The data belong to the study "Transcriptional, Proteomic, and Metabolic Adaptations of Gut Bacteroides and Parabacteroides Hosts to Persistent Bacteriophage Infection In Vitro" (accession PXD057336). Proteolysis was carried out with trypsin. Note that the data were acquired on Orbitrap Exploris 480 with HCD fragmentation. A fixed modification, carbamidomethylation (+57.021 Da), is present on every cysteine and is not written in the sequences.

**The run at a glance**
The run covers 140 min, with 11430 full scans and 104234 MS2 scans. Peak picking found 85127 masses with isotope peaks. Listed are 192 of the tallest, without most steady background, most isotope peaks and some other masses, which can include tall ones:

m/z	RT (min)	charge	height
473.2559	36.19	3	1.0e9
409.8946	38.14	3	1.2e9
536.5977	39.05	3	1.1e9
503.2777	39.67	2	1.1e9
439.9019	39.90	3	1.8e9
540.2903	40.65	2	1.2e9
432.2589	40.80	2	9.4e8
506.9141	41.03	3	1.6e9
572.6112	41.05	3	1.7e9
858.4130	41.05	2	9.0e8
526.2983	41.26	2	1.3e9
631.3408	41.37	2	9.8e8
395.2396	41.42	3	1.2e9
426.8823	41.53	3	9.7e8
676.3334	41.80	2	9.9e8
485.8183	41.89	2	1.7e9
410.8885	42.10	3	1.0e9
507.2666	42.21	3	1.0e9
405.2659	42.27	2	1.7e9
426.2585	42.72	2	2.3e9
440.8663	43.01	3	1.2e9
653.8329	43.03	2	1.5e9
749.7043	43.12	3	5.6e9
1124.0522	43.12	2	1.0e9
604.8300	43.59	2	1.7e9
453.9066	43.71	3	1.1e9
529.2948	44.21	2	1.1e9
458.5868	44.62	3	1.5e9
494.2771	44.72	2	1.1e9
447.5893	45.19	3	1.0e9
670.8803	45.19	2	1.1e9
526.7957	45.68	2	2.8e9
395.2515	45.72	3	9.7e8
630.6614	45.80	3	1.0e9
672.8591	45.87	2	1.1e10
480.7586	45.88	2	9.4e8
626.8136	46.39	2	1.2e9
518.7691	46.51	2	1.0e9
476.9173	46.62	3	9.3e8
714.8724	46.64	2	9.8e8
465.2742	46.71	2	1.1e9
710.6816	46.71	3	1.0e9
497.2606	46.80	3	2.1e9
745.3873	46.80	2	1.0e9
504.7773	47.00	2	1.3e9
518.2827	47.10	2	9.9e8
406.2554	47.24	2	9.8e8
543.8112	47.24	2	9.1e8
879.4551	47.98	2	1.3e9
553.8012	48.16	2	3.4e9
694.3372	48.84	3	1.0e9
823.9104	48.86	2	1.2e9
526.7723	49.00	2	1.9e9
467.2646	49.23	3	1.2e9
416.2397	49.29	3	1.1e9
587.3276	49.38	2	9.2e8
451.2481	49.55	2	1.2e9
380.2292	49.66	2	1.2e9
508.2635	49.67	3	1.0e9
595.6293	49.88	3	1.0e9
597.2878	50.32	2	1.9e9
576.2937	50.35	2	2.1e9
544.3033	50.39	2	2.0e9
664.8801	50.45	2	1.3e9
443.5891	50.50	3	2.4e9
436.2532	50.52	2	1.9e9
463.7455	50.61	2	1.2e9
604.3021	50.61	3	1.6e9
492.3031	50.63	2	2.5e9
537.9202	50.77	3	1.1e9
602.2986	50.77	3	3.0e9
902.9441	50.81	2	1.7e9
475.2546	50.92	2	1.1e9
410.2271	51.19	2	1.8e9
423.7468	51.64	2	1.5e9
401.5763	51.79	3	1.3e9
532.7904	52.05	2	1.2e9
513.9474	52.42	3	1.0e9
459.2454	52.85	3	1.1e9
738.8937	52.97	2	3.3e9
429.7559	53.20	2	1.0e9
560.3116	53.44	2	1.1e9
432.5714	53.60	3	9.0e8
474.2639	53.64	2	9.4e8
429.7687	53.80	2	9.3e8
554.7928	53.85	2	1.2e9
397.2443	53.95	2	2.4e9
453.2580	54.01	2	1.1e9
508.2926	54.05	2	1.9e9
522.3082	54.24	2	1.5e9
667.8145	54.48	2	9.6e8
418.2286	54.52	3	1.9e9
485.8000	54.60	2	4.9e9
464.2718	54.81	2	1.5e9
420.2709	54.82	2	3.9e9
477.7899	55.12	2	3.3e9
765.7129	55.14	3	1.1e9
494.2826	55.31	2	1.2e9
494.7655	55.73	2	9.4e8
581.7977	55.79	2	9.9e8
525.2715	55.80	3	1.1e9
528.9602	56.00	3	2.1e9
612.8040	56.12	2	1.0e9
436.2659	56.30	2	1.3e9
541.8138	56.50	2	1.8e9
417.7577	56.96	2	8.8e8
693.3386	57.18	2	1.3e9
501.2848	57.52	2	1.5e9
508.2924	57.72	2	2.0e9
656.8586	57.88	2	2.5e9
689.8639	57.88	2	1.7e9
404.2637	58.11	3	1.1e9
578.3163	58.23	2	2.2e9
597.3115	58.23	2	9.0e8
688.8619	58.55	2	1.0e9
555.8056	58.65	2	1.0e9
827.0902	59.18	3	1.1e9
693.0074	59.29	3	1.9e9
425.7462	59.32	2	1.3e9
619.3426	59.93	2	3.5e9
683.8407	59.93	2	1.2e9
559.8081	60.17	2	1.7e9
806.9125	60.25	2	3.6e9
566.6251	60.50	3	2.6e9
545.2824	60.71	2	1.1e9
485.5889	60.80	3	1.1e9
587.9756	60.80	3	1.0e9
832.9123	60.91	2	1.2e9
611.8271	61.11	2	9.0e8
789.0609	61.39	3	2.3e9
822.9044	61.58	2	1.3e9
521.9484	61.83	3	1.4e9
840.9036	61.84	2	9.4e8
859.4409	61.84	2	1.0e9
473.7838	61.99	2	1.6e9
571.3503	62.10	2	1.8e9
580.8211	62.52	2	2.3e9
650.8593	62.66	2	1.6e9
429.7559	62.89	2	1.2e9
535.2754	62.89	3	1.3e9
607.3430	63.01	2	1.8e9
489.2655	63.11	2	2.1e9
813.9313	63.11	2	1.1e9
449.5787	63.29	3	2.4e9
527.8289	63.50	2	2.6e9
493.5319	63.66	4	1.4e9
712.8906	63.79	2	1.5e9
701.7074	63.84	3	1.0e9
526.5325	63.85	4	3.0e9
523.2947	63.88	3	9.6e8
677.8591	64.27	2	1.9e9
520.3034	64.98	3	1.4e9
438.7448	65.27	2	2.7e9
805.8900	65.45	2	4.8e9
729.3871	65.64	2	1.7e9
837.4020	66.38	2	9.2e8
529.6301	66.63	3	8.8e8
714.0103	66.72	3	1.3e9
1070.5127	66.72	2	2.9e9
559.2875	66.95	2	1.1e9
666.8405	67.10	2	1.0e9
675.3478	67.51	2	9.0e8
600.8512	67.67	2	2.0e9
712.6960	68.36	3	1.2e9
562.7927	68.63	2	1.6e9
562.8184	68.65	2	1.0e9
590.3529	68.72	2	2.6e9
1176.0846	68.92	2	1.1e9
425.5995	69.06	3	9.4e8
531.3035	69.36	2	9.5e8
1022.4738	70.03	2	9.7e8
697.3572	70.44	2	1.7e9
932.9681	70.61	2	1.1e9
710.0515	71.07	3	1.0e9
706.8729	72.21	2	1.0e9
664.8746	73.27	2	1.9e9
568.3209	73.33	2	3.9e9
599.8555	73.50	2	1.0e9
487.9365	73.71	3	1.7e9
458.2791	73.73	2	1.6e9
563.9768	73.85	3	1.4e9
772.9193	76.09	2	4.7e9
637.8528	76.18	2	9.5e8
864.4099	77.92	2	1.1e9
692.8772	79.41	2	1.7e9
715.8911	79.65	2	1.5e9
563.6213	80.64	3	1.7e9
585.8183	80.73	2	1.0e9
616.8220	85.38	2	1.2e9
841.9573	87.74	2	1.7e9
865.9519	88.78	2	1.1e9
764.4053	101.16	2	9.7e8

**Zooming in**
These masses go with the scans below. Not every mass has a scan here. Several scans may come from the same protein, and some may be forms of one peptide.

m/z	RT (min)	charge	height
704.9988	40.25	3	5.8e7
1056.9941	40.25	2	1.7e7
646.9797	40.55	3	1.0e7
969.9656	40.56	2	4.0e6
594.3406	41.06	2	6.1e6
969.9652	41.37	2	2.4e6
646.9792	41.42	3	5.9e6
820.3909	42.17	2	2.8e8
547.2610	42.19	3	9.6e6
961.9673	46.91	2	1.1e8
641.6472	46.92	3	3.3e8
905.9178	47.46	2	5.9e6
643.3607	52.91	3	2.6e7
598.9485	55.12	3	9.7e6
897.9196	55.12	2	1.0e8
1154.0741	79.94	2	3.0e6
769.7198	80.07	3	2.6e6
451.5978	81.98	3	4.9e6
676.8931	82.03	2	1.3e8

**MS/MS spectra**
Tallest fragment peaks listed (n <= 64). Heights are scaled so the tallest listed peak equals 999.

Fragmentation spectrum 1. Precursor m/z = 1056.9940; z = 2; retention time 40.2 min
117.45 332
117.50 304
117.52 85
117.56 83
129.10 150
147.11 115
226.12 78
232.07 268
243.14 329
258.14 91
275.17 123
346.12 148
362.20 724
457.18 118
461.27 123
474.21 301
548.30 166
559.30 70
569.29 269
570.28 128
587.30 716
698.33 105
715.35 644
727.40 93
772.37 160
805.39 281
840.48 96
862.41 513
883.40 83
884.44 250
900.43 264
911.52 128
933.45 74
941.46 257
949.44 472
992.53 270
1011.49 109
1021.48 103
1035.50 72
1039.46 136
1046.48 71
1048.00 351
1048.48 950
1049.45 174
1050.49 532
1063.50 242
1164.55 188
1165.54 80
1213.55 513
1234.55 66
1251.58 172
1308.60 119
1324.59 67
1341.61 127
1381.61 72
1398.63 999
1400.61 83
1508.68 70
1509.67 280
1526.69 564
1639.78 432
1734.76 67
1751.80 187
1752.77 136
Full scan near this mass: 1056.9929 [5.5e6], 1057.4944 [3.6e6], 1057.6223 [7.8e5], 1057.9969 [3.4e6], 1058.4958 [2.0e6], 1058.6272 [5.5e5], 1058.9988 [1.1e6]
ID: ACNKLQGQYTSGPCSVSQK (prob. 99%)
Peak identities: 1398.63 (y13), 1048.48 (precursor-NH3++), 362.20 (y3), 587.30 (b5), 715.35 (b6), 1526.69 (y14), 1050.49 (y10), 862.41 (y8), 1213.55 (y11), 949.44 (y9), 1639.78 (y15), 243.14 (internal NK), 474.21 (b4), 805.39 (y7), 1509.67 (y14-NH3), 569.29 (b5-H2O), 232.07 (b2), 900.43 (b8), 941.46 (y17++), 884.44 (y16++), 1063.50 (b9), 1164.55 (b10), 1751.80 (b16), 1251.58 (b11), 548.30 (y5), 772.37 (b7), 129.10 (y1-H2O), 346.12 (b3), 1341.61 (y12), 275.17 (y2), 461.27 (y4), 1308.60 (b12), 457.18 (b4-NH3), 147.11 (y1), 698.33 (b6-NH3), 1021.48 (y18++), 258.14 (y2-NH3), 883.40 (b8-NH3), 1035.50 (a9), 1381.61 (y13-NH3), 1046.48 (b9-NH3), 559.30 (a5), 1508.68 (y14-H2O), 1734.76 (b16-NH3), 1324.59 (y12-NH3), 1234.55 (b11-NH3)

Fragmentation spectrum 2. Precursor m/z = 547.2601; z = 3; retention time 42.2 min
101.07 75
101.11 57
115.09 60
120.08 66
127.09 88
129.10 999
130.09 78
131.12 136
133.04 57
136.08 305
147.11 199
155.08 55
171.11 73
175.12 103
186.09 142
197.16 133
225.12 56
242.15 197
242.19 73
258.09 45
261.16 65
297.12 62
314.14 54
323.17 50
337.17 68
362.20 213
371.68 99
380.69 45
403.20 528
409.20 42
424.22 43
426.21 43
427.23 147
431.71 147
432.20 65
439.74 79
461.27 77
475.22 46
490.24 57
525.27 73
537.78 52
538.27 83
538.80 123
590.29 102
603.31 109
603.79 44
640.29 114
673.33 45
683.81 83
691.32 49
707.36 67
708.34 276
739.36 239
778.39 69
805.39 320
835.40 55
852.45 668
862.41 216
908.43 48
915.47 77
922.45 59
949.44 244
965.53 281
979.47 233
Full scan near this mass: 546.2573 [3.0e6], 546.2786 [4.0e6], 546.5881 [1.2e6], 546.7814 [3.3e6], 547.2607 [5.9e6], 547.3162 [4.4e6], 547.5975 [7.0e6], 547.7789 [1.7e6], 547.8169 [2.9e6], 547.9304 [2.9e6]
Against scan 1, the neutral mass is about 473.21 Da lighter. Recurring here: that scan's y1, y3, y4, y7, y8 and y9. Shifted by that mass: scan 1's b8 to 427.23 (b4 here), b9 to 590.29 (b5 here), b12 to 835.40 (b8 here).
ID: LQGQYTSGPCSVSQK (prob. 90%)
Peak identities: 129.10 (y1-H2O), 403.20 (y7++), 805.39 (y7), 136.08 (immonium Y), 708.34 (y6), 949.44 (y9), 862.41 (y8), 362.20 (y3), 147.11 (y1), 242.15 (b2), 427.23 (b4), 431.71 (y8++), 590.29 (b5), 130.09 (y1-NH3), 461.27 (y4), 101.07 (immonium Q), 101.11 (immonium K), 133.04 (immonium C(cam)), 225.12 (b2-NH3), 835.40 (b8), 314.14 (internal QGQ), 475.22 (y9++), 673.33 (b6-H2O)
Probably co-isolated: KIIVDTYGGK, charge 2, m/z 547.32; its peaks: 242.19 (b2), 261.16 (y3), 424.22 (y4), 525.27 (y5), 640.29 (y6), 739.36 (y7), 852.45 (y8), 965.53 (y9)

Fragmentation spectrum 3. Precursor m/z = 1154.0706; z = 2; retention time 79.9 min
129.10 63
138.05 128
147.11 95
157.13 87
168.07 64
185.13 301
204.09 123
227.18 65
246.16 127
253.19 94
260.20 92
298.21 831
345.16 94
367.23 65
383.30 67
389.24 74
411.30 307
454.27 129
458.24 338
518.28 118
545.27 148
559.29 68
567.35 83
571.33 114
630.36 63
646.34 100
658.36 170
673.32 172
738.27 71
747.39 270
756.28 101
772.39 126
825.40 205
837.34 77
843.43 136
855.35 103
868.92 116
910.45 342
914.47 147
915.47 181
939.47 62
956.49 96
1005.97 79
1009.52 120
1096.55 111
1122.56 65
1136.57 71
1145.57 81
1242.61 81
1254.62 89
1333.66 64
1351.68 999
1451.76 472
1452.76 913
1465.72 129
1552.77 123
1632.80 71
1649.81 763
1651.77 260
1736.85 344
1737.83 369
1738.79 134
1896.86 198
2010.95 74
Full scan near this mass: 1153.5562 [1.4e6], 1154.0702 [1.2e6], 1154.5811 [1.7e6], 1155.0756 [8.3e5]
ID: ALILCSPSNPTGSVYTQEELK (prob. 90%)
Peak identities: 1351.68 (y12), 298.21 (b3), 1649.81 (y15), 1736.85 (y16), 910.45 (y7), 411.30 (b4), 185.13 (b2), 747.39 (y6), 825.40 (y15++), 1896.86 (y17), 658.36 (b6), 1465.72 (y13), 1552.77 (y14), 1009.52 (y8), 518.28 (y4), 868.92 (y16++), 571.33 (b5), 1096.55 (y9), 646.34 (y5), 956.49 (b9), 147.11 (y1), 260.20 (y2), 1254.62 (y11), 157.13 (a2), 1145.57 (precursor-NH3++), 389.24 (y3), 1136.57 (b11-H2O), 383.30 (a4), 227.18 (internal LI), 1333.66 (y12-H2O), 630.36 (a6), 129.10 (y1-H2O), 939.47 (b9-NH3)
Probably co-isolated: VDSYGSM(ox)VPINNVAAVNTPDAR, charge 2, m/z 1153.56; its peaks: 246.16 (y2), 673.32 (y6), 756.28 (b7), 772.39 (y7), 843.43 (y8), 855.35 (b8), 914.47 (y9), 1451.76 (y14)

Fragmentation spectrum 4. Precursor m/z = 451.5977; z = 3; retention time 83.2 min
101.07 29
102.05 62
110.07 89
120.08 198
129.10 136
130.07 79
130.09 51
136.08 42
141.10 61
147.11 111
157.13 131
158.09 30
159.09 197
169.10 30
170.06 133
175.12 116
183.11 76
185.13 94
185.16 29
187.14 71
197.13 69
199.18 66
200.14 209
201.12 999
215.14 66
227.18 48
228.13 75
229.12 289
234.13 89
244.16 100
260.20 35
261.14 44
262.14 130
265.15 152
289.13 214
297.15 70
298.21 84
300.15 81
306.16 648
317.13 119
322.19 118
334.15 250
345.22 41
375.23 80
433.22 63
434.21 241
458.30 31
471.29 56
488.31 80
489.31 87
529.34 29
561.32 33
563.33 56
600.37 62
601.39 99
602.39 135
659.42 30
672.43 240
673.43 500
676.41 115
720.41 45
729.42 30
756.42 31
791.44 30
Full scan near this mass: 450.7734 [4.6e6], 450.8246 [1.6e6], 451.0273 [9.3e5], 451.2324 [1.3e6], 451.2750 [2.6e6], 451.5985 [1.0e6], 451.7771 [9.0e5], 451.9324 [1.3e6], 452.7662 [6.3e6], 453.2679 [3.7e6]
ID: ITPAQLEAAITPK (prob. 90%)
Peak identities: 129.10 (y1-H2O), 147.11 (y1), 244.16 (y2), 187.14 (a2), 197.13 (b2-H2O), 215.14 (b2), 102.05 (immonium E), 600.37 (y6), 130.09 (y1-NH3), 345.22 (y3), 561.32 (y11-NH3++), 458.30 (y4), 729.42 (y7), 101.07 (immonium Q), 529.34 (y5)

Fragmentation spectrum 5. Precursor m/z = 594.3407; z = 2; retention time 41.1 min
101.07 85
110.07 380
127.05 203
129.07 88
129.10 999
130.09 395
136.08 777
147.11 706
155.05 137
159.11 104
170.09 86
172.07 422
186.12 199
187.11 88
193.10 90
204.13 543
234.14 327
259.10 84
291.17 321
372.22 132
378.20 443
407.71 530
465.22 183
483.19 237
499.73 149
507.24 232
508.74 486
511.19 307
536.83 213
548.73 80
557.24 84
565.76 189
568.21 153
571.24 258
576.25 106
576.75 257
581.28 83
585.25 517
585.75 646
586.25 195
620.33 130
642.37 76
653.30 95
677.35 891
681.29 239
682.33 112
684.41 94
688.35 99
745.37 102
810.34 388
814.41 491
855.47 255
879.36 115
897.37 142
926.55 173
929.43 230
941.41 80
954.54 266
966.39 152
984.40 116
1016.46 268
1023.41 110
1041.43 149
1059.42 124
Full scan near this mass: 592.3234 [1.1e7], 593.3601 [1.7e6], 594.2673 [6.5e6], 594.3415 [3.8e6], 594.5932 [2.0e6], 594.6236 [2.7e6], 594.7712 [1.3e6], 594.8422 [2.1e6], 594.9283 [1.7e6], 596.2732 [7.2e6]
ID: DRTVIVNGVSK (prob. 90%)
Peak identities: 129.10 (y1-H2O), 147.11 (y1), 130.09 (y1-NH3), 234.14 (y2), 954.54 (b9), 855.47 (b8), 536.83 (y10++), 926.55 (a9), 372.22 (y4-H2O), 684.41 (b6)

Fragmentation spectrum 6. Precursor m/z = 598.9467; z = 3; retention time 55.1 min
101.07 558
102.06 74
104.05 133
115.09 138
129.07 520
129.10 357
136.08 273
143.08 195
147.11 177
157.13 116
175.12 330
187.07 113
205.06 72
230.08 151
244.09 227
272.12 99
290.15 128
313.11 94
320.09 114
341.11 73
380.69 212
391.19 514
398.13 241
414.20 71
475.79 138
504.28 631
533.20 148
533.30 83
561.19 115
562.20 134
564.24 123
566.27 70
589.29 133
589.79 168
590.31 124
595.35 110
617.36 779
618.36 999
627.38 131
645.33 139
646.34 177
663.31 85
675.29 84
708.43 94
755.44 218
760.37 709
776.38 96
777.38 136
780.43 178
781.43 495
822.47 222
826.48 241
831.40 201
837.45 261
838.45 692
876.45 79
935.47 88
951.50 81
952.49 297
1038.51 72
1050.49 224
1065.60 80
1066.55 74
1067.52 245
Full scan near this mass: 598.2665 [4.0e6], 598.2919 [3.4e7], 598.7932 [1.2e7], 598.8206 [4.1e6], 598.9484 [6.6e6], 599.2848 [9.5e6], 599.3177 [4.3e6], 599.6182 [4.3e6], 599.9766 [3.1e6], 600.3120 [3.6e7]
ID: AAEAAYTGTQAPVEEMR (prob. 99%)
Peak identities: 760.37 (y6), 101.07 (immonium Q), 175.12 (y1), 136.08 (immonium Y), 380.69 (y6++), 831.40 (y7), 143.08 (b2), 115.09 (a2), 104.05 (immonium M), 564.24 (y4), 272.12 (b3), 663.31 (y5), 102.06 (immonium E), 414.20 (b5)
Probably co-isolated: GADNGYLLTDR, charge 2, m/z 597.79; its peaks: 129.07 (b2), 244.09 (b3), 290.15 (y2), 391.19 (y3), 504.28 (y4), 617.36 (y5), 780.43 (y6), 837.45 (y7)

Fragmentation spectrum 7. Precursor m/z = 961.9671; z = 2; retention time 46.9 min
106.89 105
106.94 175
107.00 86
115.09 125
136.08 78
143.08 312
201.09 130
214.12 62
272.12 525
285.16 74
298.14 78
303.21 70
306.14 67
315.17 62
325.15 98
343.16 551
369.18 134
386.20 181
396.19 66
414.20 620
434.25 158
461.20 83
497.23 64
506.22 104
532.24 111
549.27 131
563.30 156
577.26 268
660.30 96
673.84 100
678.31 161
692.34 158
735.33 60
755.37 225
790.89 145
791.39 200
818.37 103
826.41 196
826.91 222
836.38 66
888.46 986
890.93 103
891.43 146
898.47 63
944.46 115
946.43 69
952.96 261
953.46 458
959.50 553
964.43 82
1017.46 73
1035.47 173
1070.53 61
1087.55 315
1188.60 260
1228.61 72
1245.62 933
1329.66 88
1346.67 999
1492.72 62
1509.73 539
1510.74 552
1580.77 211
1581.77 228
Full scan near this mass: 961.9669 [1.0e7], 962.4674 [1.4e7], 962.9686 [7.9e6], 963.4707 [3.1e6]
Against scan 6, this peptide measures about 128.10 Da heavier. The peaks in common include that scan's b2, b3 and b5. Shifted by that mass: that scan's y1 to 303.21 (y2 here), y4 to 692.34 (y5 here), y6 to 888.46 (y7 here), y7 to 959.50 (y8 here).
ID: AAEAAYTGTQAPVEEMRK (prob. 99%)
Peak identities: 1346.67 (y12), 888.46 (y7), 1245.62 (y11), 414.20 (b5), 959.50 (y8), 1510.74 (y13 isotope), 343.16 (b4), 1509.73 (y13), 272.12 (b3), 953.46 (precursor-NH3++), 1087.55 (y9), 143.08 (b2), 577.26 (b6), 952.96 (precursor-H2O++), 1188.60 (y10), 1581.77 (y14 isotope), 755.37 (y13++), 826.91 (y15++ isotope), 1580.77 (y14), 791.39 (y14++ isotope), 826.41 (y15++), 386.20 (a5), 1035.47 (b11), 678.31 (b7), 434.25 (y3), 692.34 (y5), 563.30 (y4), 891.43 (y16++ isotope), 790.89 (y14++), 549.27 (a6), 201.09 (internal AE), 115.09 (a2), 890.93 (y16++), 818.37 (b9-H2O), 673.84 (y12++), 325.15 (b4-H2O), 660.30 (b7-H2O), 1329.66 (y12-NH3), 964.43 (b10), 136.08 (immonium Y), 1017.46 (b11-H2O), 1228.61 (y11-NH3), 303.21 (y2), 946.43 (b10-H2O), 306.14 (internal AAY), 396.19 (b5-H2O), 836.38 (b9), 1492.72 (y13-NH3), 315.17 (a4), 1070.53 (y9-NH3), 735.33 (b8)

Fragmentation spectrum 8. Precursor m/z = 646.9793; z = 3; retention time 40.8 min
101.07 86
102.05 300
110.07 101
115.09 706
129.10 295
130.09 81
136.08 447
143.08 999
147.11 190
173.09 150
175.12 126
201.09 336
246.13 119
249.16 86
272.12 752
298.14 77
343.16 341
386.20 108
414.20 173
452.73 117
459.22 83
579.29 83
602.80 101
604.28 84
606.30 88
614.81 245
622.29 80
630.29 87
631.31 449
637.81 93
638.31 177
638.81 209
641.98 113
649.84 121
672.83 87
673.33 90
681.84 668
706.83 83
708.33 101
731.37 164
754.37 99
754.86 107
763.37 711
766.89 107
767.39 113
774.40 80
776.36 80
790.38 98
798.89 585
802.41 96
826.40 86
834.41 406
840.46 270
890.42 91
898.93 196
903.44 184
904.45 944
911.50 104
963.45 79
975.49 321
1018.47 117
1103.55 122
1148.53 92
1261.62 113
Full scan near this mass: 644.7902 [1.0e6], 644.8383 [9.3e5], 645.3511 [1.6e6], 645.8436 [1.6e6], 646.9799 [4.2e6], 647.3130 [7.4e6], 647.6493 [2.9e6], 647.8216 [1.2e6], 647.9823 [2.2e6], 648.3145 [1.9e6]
Relative to scan 7, the neutral mass is about 16.00 Da heavier. Recurring here: scan 7's b2, b3, b4 and b5. Moved by the same mass: scan 7's y4 to 579.29, y5 to 708.33, y7 to 904.45, y8 to 975.49, y9 to 1103.55.
ID: AAEAAYTGTQAPVEEM(ox)RK (prob. 99%)
Peak identities: 143.08 (b2), 904.45 (y7), 272.12 (b3), 763.37 (y13++), 115.09 (a2), 681.84 (y12++), 798.89 (y14++), 631.31 (y11++), 136.08 (immonium Y), 834.41 (y15++), 343.16 (b4), 201.09 (internal AE), 975.49 (y8), 102.05 (immonium E), 129.10 (y1-H2O), 840.46 (y7-CH4SO), 898.93 (y16++), 147.11 (y1), 414.20 (b5), 731.37 (y13-CH4SO++), 173.09 (internal AE-CO), 1103.55 (y9), 649.84 (y12-CH4SO++), 452.73 (y7++), 1261.62 (y11), 767.39 (y14-CH4SO++ isotope), 386.20 (a5), 754.86 (y13-NH3++), 766.89 (y14-CH4SO++), 911.50 (y8-CH4SO), 708.33 (y5), 602.80 (y10++), 754.37 (y13-H2O++), 790.38 (y6-NH3), 802.41 (y15-CH4SO++), 673.33 (y12-H2O++ isotope), 672.83 (y12-H2O++), 101.07 (immonium Q), 579.29 (y4), 130.09 (y1-NH3)

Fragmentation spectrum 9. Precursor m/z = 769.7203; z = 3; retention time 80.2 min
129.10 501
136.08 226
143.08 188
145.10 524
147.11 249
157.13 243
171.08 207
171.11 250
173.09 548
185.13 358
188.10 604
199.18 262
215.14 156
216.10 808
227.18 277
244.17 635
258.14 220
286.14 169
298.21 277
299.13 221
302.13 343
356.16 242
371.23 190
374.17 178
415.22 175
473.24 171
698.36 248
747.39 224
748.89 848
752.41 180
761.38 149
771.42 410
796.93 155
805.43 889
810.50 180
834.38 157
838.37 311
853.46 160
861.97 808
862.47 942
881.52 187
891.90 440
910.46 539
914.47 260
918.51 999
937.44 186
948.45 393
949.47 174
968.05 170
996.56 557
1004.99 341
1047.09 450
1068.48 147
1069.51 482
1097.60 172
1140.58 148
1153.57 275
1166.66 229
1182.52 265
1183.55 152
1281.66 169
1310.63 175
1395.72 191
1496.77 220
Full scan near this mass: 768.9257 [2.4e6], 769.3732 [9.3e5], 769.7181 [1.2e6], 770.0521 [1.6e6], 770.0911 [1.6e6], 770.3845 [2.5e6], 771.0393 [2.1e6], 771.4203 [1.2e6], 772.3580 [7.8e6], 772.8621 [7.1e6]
Same neutral mass as scan 3, in a different charge state and at about the same time. Recurring here: that scan's b2, b3, y1, y6 and y7.
ID: ALILCSPSNPTGSVYTQEELK (prob. 90%)
Peak identities: 910.46 (y7), 129.10 (y1-H2O), 185.13 (b2), 298.21 (b3), 1153.57 (y10), 147.11 (y1), 157.13 (a2), 136.08 (immonium Y), 747.39 (y6), 371.23 (y3-H2O)
Probably co-isolated: NTTGVLLLTNDGDLASKLTHPK, charge 3, m/z 770.09; its peaks: 216.10 (b2), 244.17 (y2), 374.17 (b4), 881.52 (y8), 1166.66 (y11), 1395.72 (y13), 1496.77 (y14)

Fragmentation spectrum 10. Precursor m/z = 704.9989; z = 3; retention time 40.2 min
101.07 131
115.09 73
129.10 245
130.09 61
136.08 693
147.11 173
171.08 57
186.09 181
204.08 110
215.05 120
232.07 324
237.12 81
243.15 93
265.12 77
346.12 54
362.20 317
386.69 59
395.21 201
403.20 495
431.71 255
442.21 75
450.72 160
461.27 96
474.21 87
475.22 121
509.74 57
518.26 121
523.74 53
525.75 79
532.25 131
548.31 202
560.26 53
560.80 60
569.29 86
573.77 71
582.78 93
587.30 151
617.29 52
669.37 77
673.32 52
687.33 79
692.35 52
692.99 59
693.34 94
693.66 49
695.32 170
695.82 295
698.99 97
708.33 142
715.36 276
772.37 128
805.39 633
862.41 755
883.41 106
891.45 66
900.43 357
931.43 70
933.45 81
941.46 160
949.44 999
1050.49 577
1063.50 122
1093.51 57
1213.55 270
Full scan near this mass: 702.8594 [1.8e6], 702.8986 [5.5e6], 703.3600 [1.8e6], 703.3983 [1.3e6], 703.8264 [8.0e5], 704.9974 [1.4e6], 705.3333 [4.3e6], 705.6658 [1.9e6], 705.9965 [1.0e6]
The same neutral mass as scan 1, in a different charge state and at about the same time. Recurring here: that scan's y4, y5, y7, y8, y9, y10, y11 and y17++.
ID: ACNKLQGQYTSGPCSVSQK (prob. 99%)
Peak identities: 949.44 (y9), 862.41 (y8), 136.08 (immonium Y), 805.39 (y7), 1050.49 (y10), 403.20 (y7++), 900.43 (b8), 232.07 (b2), 362.20 (y3), 715.36 (b6), 1213.55 (y11), 431.71 (y8++), 129.10 (y1-H2O), 548.31 (y5), 186.09 (internal QG), 147.11 (y1), 941.46 (y17++), 450.72 (b8++), 587.30 (b5), 708.33 (y6), 101.07 (immonium Q), 532.25 (b9++), 772.37 (b7), 1063.50 (b9), 475.22 (y9++), 204.08 (a2), 883.41 (b8-NH3), 698.99 (precursor-H2O+++), 461.27 (y4), 243.15 (internal NK), 582.78 (b10++), 474.21 (b4), 569.29 (b5-H2O), 237.12 (internal YT-CO), 525.75 (y10++), 265.12 (internal YT), 442.21 (b8-NH3++), 573.77 (b10-H2O++), 931.43 (y9-H2O), 130.09 (y1-NH3), 386.69 (b7++), 346.12 (b3), 523.74 (b9-NH3++), 617.29 (b11-H2O++)

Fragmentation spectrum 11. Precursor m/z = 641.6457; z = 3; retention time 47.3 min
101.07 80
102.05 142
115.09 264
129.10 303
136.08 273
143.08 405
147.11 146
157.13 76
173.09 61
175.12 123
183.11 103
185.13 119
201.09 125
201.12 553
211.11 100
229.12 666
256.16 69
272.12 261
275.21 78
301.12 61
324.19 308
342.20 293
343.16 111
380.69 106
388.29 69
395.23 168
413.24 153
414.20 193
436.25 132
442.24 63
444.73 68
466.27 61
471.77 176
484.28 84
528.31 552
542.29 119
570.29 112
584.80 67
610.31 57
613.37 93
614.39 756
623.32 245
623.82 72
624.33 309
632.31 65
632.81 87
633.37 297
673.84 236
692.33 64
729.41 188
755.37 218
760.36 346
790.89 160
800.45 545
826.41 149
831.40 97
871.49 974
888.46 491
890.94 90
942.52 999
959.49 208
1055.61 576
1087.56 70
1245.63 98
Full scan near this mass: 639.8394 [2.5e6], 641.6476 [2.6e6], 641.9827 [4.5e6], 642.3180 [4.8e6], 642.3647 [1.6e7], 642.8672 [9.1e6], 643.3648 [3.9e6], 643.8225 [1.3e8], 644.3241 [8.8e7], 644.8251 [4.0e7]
The same neutral mass as scan 7, in a different charge state and at about the same time. Shared peaks include scan 7's y8, y9, y11, y12++, y13++, y14++, y15++ and y16++.
ID: AAEAAYTGTQAPVEEMRK (prob. 99%)
Peak identities: 888.46 (y7), 143.08 (b2), 129.10 (y1-H2O), 136.08 (immonium Y), 115.09 (a2), 272.12 (b3), 623.32 (y11++), 673.84 (y12++), 755.37 (y13++), 959.49 (y8), 414.20 (b5), 790.89 (y14++), 826.41 (y15++), 147.11 (y1), 102.05 (immonium E), 343.16 (b4), 1245.63 (y11), 890.94 (y16++), 101.07 (immonium Q), 1087.56 (y9), 444.73 (y7++), 692.33 (y5)

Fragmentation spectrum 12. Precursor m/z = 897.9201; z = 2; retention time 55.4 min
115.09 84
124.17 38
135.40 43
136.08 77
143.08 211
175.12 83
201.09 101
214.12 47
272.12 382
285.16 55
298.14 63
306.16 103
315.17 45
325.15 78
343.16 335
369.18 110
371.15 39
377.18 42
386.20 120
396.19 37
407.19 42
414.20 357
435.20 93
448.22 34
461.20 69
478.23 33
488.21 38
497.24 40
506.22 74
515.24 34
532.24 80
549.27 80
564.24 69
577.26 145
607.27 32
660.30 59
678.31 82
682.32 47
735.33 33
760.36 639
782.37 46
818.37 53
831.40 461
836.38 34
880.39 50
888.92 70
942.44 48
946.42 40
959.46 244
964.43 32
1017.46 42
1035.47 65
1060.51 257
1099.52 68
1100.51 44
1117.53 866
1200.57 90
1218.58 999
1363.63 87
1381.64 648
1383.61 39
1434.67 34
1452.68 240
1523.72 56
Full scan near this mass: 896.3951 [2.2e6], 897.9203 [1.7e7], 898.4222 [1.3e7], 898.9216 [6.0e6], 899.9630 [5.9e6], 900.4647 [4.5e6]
Same neutral mass as scan 6, at another charge and at about the same time. The peaks in common include that scan's b2, b3, b5, y1, y4, y6 and y7.
ID: AAEAAYTGTQAPVEEMR (prob. 99%)
Peak identities: 1218.58 (y11), 1117.53 (y10), 1381.64 (y12), 760.36 (y6), 831.40 (y7), 272.12 (b3), 414.20 (b5), 343.16 (b4), 1060.51 (y9), 959.46 (y8), 1452.68 (y13), 143.08 (b2), 577.26 (b6), 386.20 (a5), 306.16 (y2), 201.09 (internal AE), 435.20 (y3), 1200.57 (y11-H2O), 1363.63 (y12-H2O), 115.09 (a2), 175.12 (y1), 678.31 (b7), 549.27 (a6), 325.15 (b4-H2O), 136.08 (immonium Y), 888.92 (precursor-H2O++), 564.24 (y4), 1099.52 (y10-H2O), 1035.47 (b11), 660.30 (b7-H2O), 1523.72 (y14), 818.37 (b9-H2O), 942.44 (y8-NH3), 682.32 (y12-H2O++), 315.17 (a4), 1100.51 (y10-NH3), 1017.46 (b11-H2O), 407.19 (internal AAYT), 946.42 (b10-H2O), 396.19 (b5-H2O), 836.38 (b9), 1434.67 (y13-H2O), 735.33 (b8), 964.43 (b10)

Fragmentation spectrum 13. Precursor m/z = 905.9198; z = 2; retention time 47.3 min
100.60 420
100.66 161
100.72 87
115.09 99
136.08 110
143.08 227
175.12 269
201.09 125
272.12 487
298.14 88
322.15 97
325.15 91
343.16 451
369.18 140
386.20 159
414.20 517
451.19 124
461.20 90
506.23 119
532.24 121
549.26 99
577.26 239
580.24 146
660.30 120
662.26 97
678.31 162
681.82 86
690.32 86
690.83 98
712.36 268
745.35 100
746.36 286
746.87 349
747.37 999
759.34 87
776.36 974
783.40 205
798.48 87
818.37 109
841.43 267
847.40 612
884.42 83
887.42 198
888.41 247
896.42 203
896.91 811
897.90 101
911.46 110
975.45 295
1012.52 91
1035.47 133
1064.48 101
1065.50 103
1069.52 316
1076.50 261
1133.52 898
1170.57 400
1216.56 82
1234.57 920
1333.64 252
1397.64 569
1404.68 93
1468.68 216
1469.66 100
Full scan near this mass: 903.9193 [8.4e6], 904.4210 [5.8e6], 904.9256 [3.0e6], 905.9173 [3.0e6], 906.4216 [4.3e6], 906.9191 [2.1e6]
Compared with scan 12, this peptide measures about 16.00 Da heavier. Recurring here: that scan's b2, b3, b4, b5, b6, b7, b11 and y1. Shifted by that mass: scan 12's y2 to 322.15, y3 to 451.19, y4 to 580.24, y6 to 776.36, y7 to 847.40.
ID: AAEAAYTGTQAPVEEM(ox)R (prob. 99%)
Peak identities: 776.36 (y6), 1234.57 (y11), 1133.52 (y10), 896.91 (precursor-H2O++), 847.40 (y7), 1397.64 (y12), 414.20 (b5), 272.12 (b3), 343.16 (b4), 1170.57 (y11-CH4SO), 1069.52 (y10-CH4SO), 975.45 (y8), 175.12 (y1), 712.36 (y6-CH4SO), 1076.50 (y9), 1333.64 (y12-CH4SO), 577.26 (b6), 143.08 (b2), 1468.68 (y13), 783.40 (y7-CH4SO), 678.31 (b7), 386.20 (a5), 580.24 (y4), 1035.47 (b11), 201.09 (internal AE), 451.19 (y3), 660.30 (b7-H2O), 911.46 (y8-CH4SO), 136.08 (immonium Y), 818.37 (b9-H2O), 549.26 (a6), 115.09 (a2), 322.15 (y2), 1404.68 (y13-CH4SO), 325.15 (b4-H2O), 759.34 (y6-NH3), 690.32 (y12-H2O++), 1216.56 (y11-H2O)

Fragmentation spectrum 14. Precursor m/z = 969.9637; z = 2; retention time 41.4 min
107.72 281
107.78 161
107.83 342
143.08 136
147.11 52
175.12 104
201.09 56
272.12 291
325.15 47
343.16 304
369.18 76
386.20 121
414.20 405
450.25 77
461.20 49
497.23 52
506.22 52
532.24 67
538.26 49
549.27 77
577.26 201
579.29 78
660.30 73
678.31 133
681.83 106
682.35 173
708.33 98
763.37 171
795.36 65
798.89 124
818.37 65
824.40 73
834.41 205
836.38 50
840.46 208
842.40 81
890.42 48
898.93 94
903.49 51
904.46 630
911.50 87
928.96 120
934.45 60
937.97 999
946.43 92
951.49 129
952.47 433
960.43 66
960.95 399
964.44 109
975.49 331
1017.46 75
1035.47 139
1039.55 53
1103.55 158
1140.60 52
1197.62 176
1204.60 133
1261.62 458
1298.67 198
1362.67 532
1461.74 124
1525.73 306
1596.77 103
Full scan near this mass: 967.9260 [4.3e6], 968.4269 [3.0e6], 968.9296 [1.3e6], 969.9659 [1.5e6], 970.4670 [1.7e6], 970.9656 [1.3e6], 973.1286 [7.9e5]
Same neutral mass as scan 8, at another charge. Shared peaks include that scan's y8, y9, y11, y12++, y13++, y14++, y15++ and y16++.
ID: AAEAAYTGTQAPVEEM(ox)RK (prob. 99%)
Peak identities: 937.97 (precursor-CH4SO++), 904.46 (y7), 1362.67 (y12), 1261.62 (y11), 414.20 (b5), 960.95 (precursor-H2O++), 975.49 (y8), 1525.73 (y13), 343.16 (b4), 272.12 (b3), 840.46 (y7-CH4SO), 834.41 (y15++), 577.26 (b6), 1298.67 (y12-CH4SO), 1197.62 (y11-CH4SO), 763.37 (y13++), 1103.55 (y9), 1035.47 (b11), 143.08 (b2), 1204.60 (y10), 678.31 (b7), 798.89 (y14++), 1461.74 (y13-CH4SO), 386.20 (a5), 964.44 (b10), 681.83 (y12++), 1596.77 (y14), 708.33 (y5), 898.93 (y16++), 946.43 (b10-H2O), 911.50 (y8-CH4SO), 579.29 (y4), 549.27 (a6), 450.25 (y3), 1017.46 (b11-H2O), 660.30 (b7-H2O), 818.37 (b9-H2O), 934.45 (y17++), 201.09 (internal AE), 1039.55 (y9-CH4SO), 1140.60 (y10-CH4SO), 147.11 (y1), 836.38 (b9), 890.42 (y16-NH3++), 325.15 (b4-H2O)

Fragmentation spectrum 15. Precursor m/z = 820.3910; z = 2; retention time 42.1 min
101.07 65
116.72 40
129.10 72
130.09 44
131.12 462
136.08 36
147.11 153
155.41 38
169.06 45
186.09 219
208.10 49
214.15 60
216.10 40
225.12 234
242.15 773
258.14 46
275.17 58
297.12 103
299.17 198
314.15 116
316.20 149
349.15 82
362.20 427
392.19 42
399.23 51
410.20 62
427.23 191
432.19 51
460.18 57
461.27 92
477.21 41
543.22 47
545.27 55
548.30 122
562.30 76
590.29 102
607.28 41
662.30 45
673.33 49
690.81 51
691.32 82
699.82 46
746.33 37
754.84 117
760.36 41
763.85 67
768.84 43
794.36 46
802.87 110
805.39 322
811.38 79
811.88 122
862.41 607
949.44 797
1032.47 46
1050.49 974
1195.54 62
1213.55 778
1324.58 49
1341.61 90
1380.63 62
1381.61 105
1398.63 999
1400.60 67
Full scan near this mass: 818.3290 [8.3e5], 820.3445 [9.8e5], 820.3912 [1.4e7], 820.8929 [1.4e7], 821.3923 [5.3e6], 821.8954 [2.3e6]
The same neutral mass as scan 2, at another charge and at about the same time. Recurring here: scan 2's b4, b5, y1, y3, y4, y7, y8 and y9.
ID: LQGQYTSGPCSVSQK (prob. 99%)
Peak identities: 1398.63 (y13), 1050.49 (y10), 949.44 (y9), 1213.55 (y11), 242.15 (b2), 862.41 (y8), 362.20 (y3), 805.39 (y7), 225.12 (b2-NH3), 186.09 (internal QG), 299.17 (b3), 427.23 (b4), 147.11 (y1), 811.88 (precursor-NH3++), 548.30 (y5), 754.84 (y14-H2O++), 314.15 (internal QGQ), 1381.61 (y13-NH3), 590.29 (b5), 461.27 (y4), 1341.61 (y12), 349.15 (internal GQY), 691.32 (y13-H2O++ isotope), 811.38 (precursor-H2O++), 562.30 (a5), 129.10 (y1-H2O), 763.85 (y14++), 101.07 (immonium Q), 410.20 (b4-NH3), 1380.63 (y13-H2O), 1195.54 (y11-H2O), 214.15 (a2), 275.17 (y2), 399.23 (a4), 690.81 (y13-H2O++), 1324.58 (y12-NH3), 673.33 (b6-H2O), 1032.47 (y10-H2O), 258.14 (y2-NH3), 699.82 (y13++), 662.30 (y12-H2O++), 130.09 (y1-NH3), 607.28 (y11++), 477.21 (internal QGQY), 760.36 (b7-H2O), 216.10 (internal SQ), 136.08 (immonium Y)

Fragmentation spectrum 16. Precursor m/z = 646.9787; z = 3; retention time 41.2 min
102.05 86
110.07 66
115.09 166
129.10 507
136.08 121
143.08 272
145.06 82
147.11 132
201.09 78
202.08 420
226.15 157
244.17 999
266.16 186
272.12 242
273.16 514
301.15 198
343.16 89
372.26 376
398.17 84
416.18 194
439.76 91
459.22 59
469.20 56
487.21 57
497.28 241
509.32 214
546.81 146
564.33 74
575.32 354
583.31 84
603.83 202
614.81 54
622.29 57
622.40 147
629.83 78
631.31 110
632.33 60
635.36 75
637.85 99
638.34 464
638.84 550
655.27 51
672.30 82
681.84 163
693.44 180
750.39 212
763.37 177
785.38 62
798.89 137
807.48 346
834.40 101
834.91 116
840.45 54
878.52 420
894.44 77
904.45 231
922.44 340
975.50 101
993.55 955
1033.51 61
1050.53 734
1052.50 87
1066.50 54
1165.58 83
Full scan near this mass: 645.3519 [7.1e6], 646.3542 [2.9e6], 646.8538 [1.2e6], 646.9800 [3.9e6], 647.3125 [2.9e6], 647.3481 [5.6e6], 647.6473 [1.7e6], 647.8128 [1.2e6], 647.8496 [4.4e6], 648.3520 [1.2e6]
Same neutral mass as scan 14, at another charge and at about the same time. Shared peaks include scan 14's b3, b4, y1, y7, y12++, y13++, y14++ and y15++.
ID: AAEAAYTGTQAPVEEM(ox)RK (prob. 99%)
Peak identities: 129.10 (y1-H2O), 143.08 (b2), 272.12 (b3), 904.45 (y7), 763.37 (y13++), 115.09 (a2), 681.84 (y12++), 798.89 (y14++), 147.11 (y1), 136.08 (immonium Y), 834.91 (y15++ isotope), 631.31 (y11++), 834.40 (y15++), 343.16 (b4), 102.05 (immonium E), 840.45 (y7-CH4SO)

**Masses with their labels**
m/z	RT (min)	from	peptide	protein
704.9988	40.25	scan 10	ACNKLQGQYTSGPCSVSQK	Aminotransferase (A0A415AB80)
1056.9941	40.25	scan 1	ACNKLQGQYTSGPCSVSQK	Aminotransferase (A0A415AB80)
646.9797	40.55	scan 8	AAEAAYTGTQAPVEEM(ox)RK	Aminotransferase (A0A415AB80)
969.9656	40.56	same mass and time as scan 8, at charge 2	AAEAAYTGTQAPVEEM(ox)RK	Aminotransferase (A0A415AB80)
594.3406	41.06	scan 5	DRTVIVNGVSK	Aminotransferase (A0A415AB80)
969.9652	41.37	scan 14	AAEAAYTGTQAPVEEM(ox)RK	Aminotransferase (A0A415AB80)
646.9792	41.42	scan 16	AAEAAYTGTQAPVEEM(ox)RK	Aminotransferase (A0A415AB80)
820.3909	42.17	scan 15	LQGQYTSGPCSVSQK	Aminotransferase (A0A415AB80)
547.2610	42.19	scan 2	LQGQYTSGPCSVSQK	Aminotransferase (A0A415AB80)
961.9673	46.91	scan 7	AAEAAYTGTQAPVEEMRK	Aminotransferase (A0A415AB80)
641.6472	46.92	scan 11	AAEAAYTGTQAPVEEMRK	Aminotransferase (A0A415AB80)
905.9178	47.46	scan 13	AAEAAYTGTQAPVEEM(ox)R	Aminotransferase (A0A415AB80)
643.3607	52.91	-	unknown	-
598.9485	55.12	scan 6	AAEAAYTGTQAPVEEMR	Aminotransferase (A0A415AB80)
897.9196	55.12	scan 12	AAEAAYTGTQAPVEEMR	Aminotransferase (A0A415AB80)
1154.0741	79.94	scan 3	ALILCSPSNPTGSVYTQEELK	Aminotransferase (A0A415AB80)
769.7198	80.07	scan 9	ALILCSPSNPTGSVYTQEELK	Aminotransferase (A0A415AB80)
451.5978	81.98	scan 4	ITPAQLEAAITPK	Aminotransferase (A0A415AB80)
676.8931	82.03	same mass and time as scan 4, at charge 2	ITPAQLEAAITPK	Aminotransferase (A0A415AB80)

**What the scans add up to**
- Scans 1, 2, 3, 4, 5, 6, 7, 8, 9, 10, 11, 12, 13, 14, 15 and 16: 7 peptides of Aminotransferase (DWZ95_21220, A0A415AB80, Bacteroides intestinalis). These scans cover residues 152-164, 167-187, 227-237 and 258-294 of its 397 residues.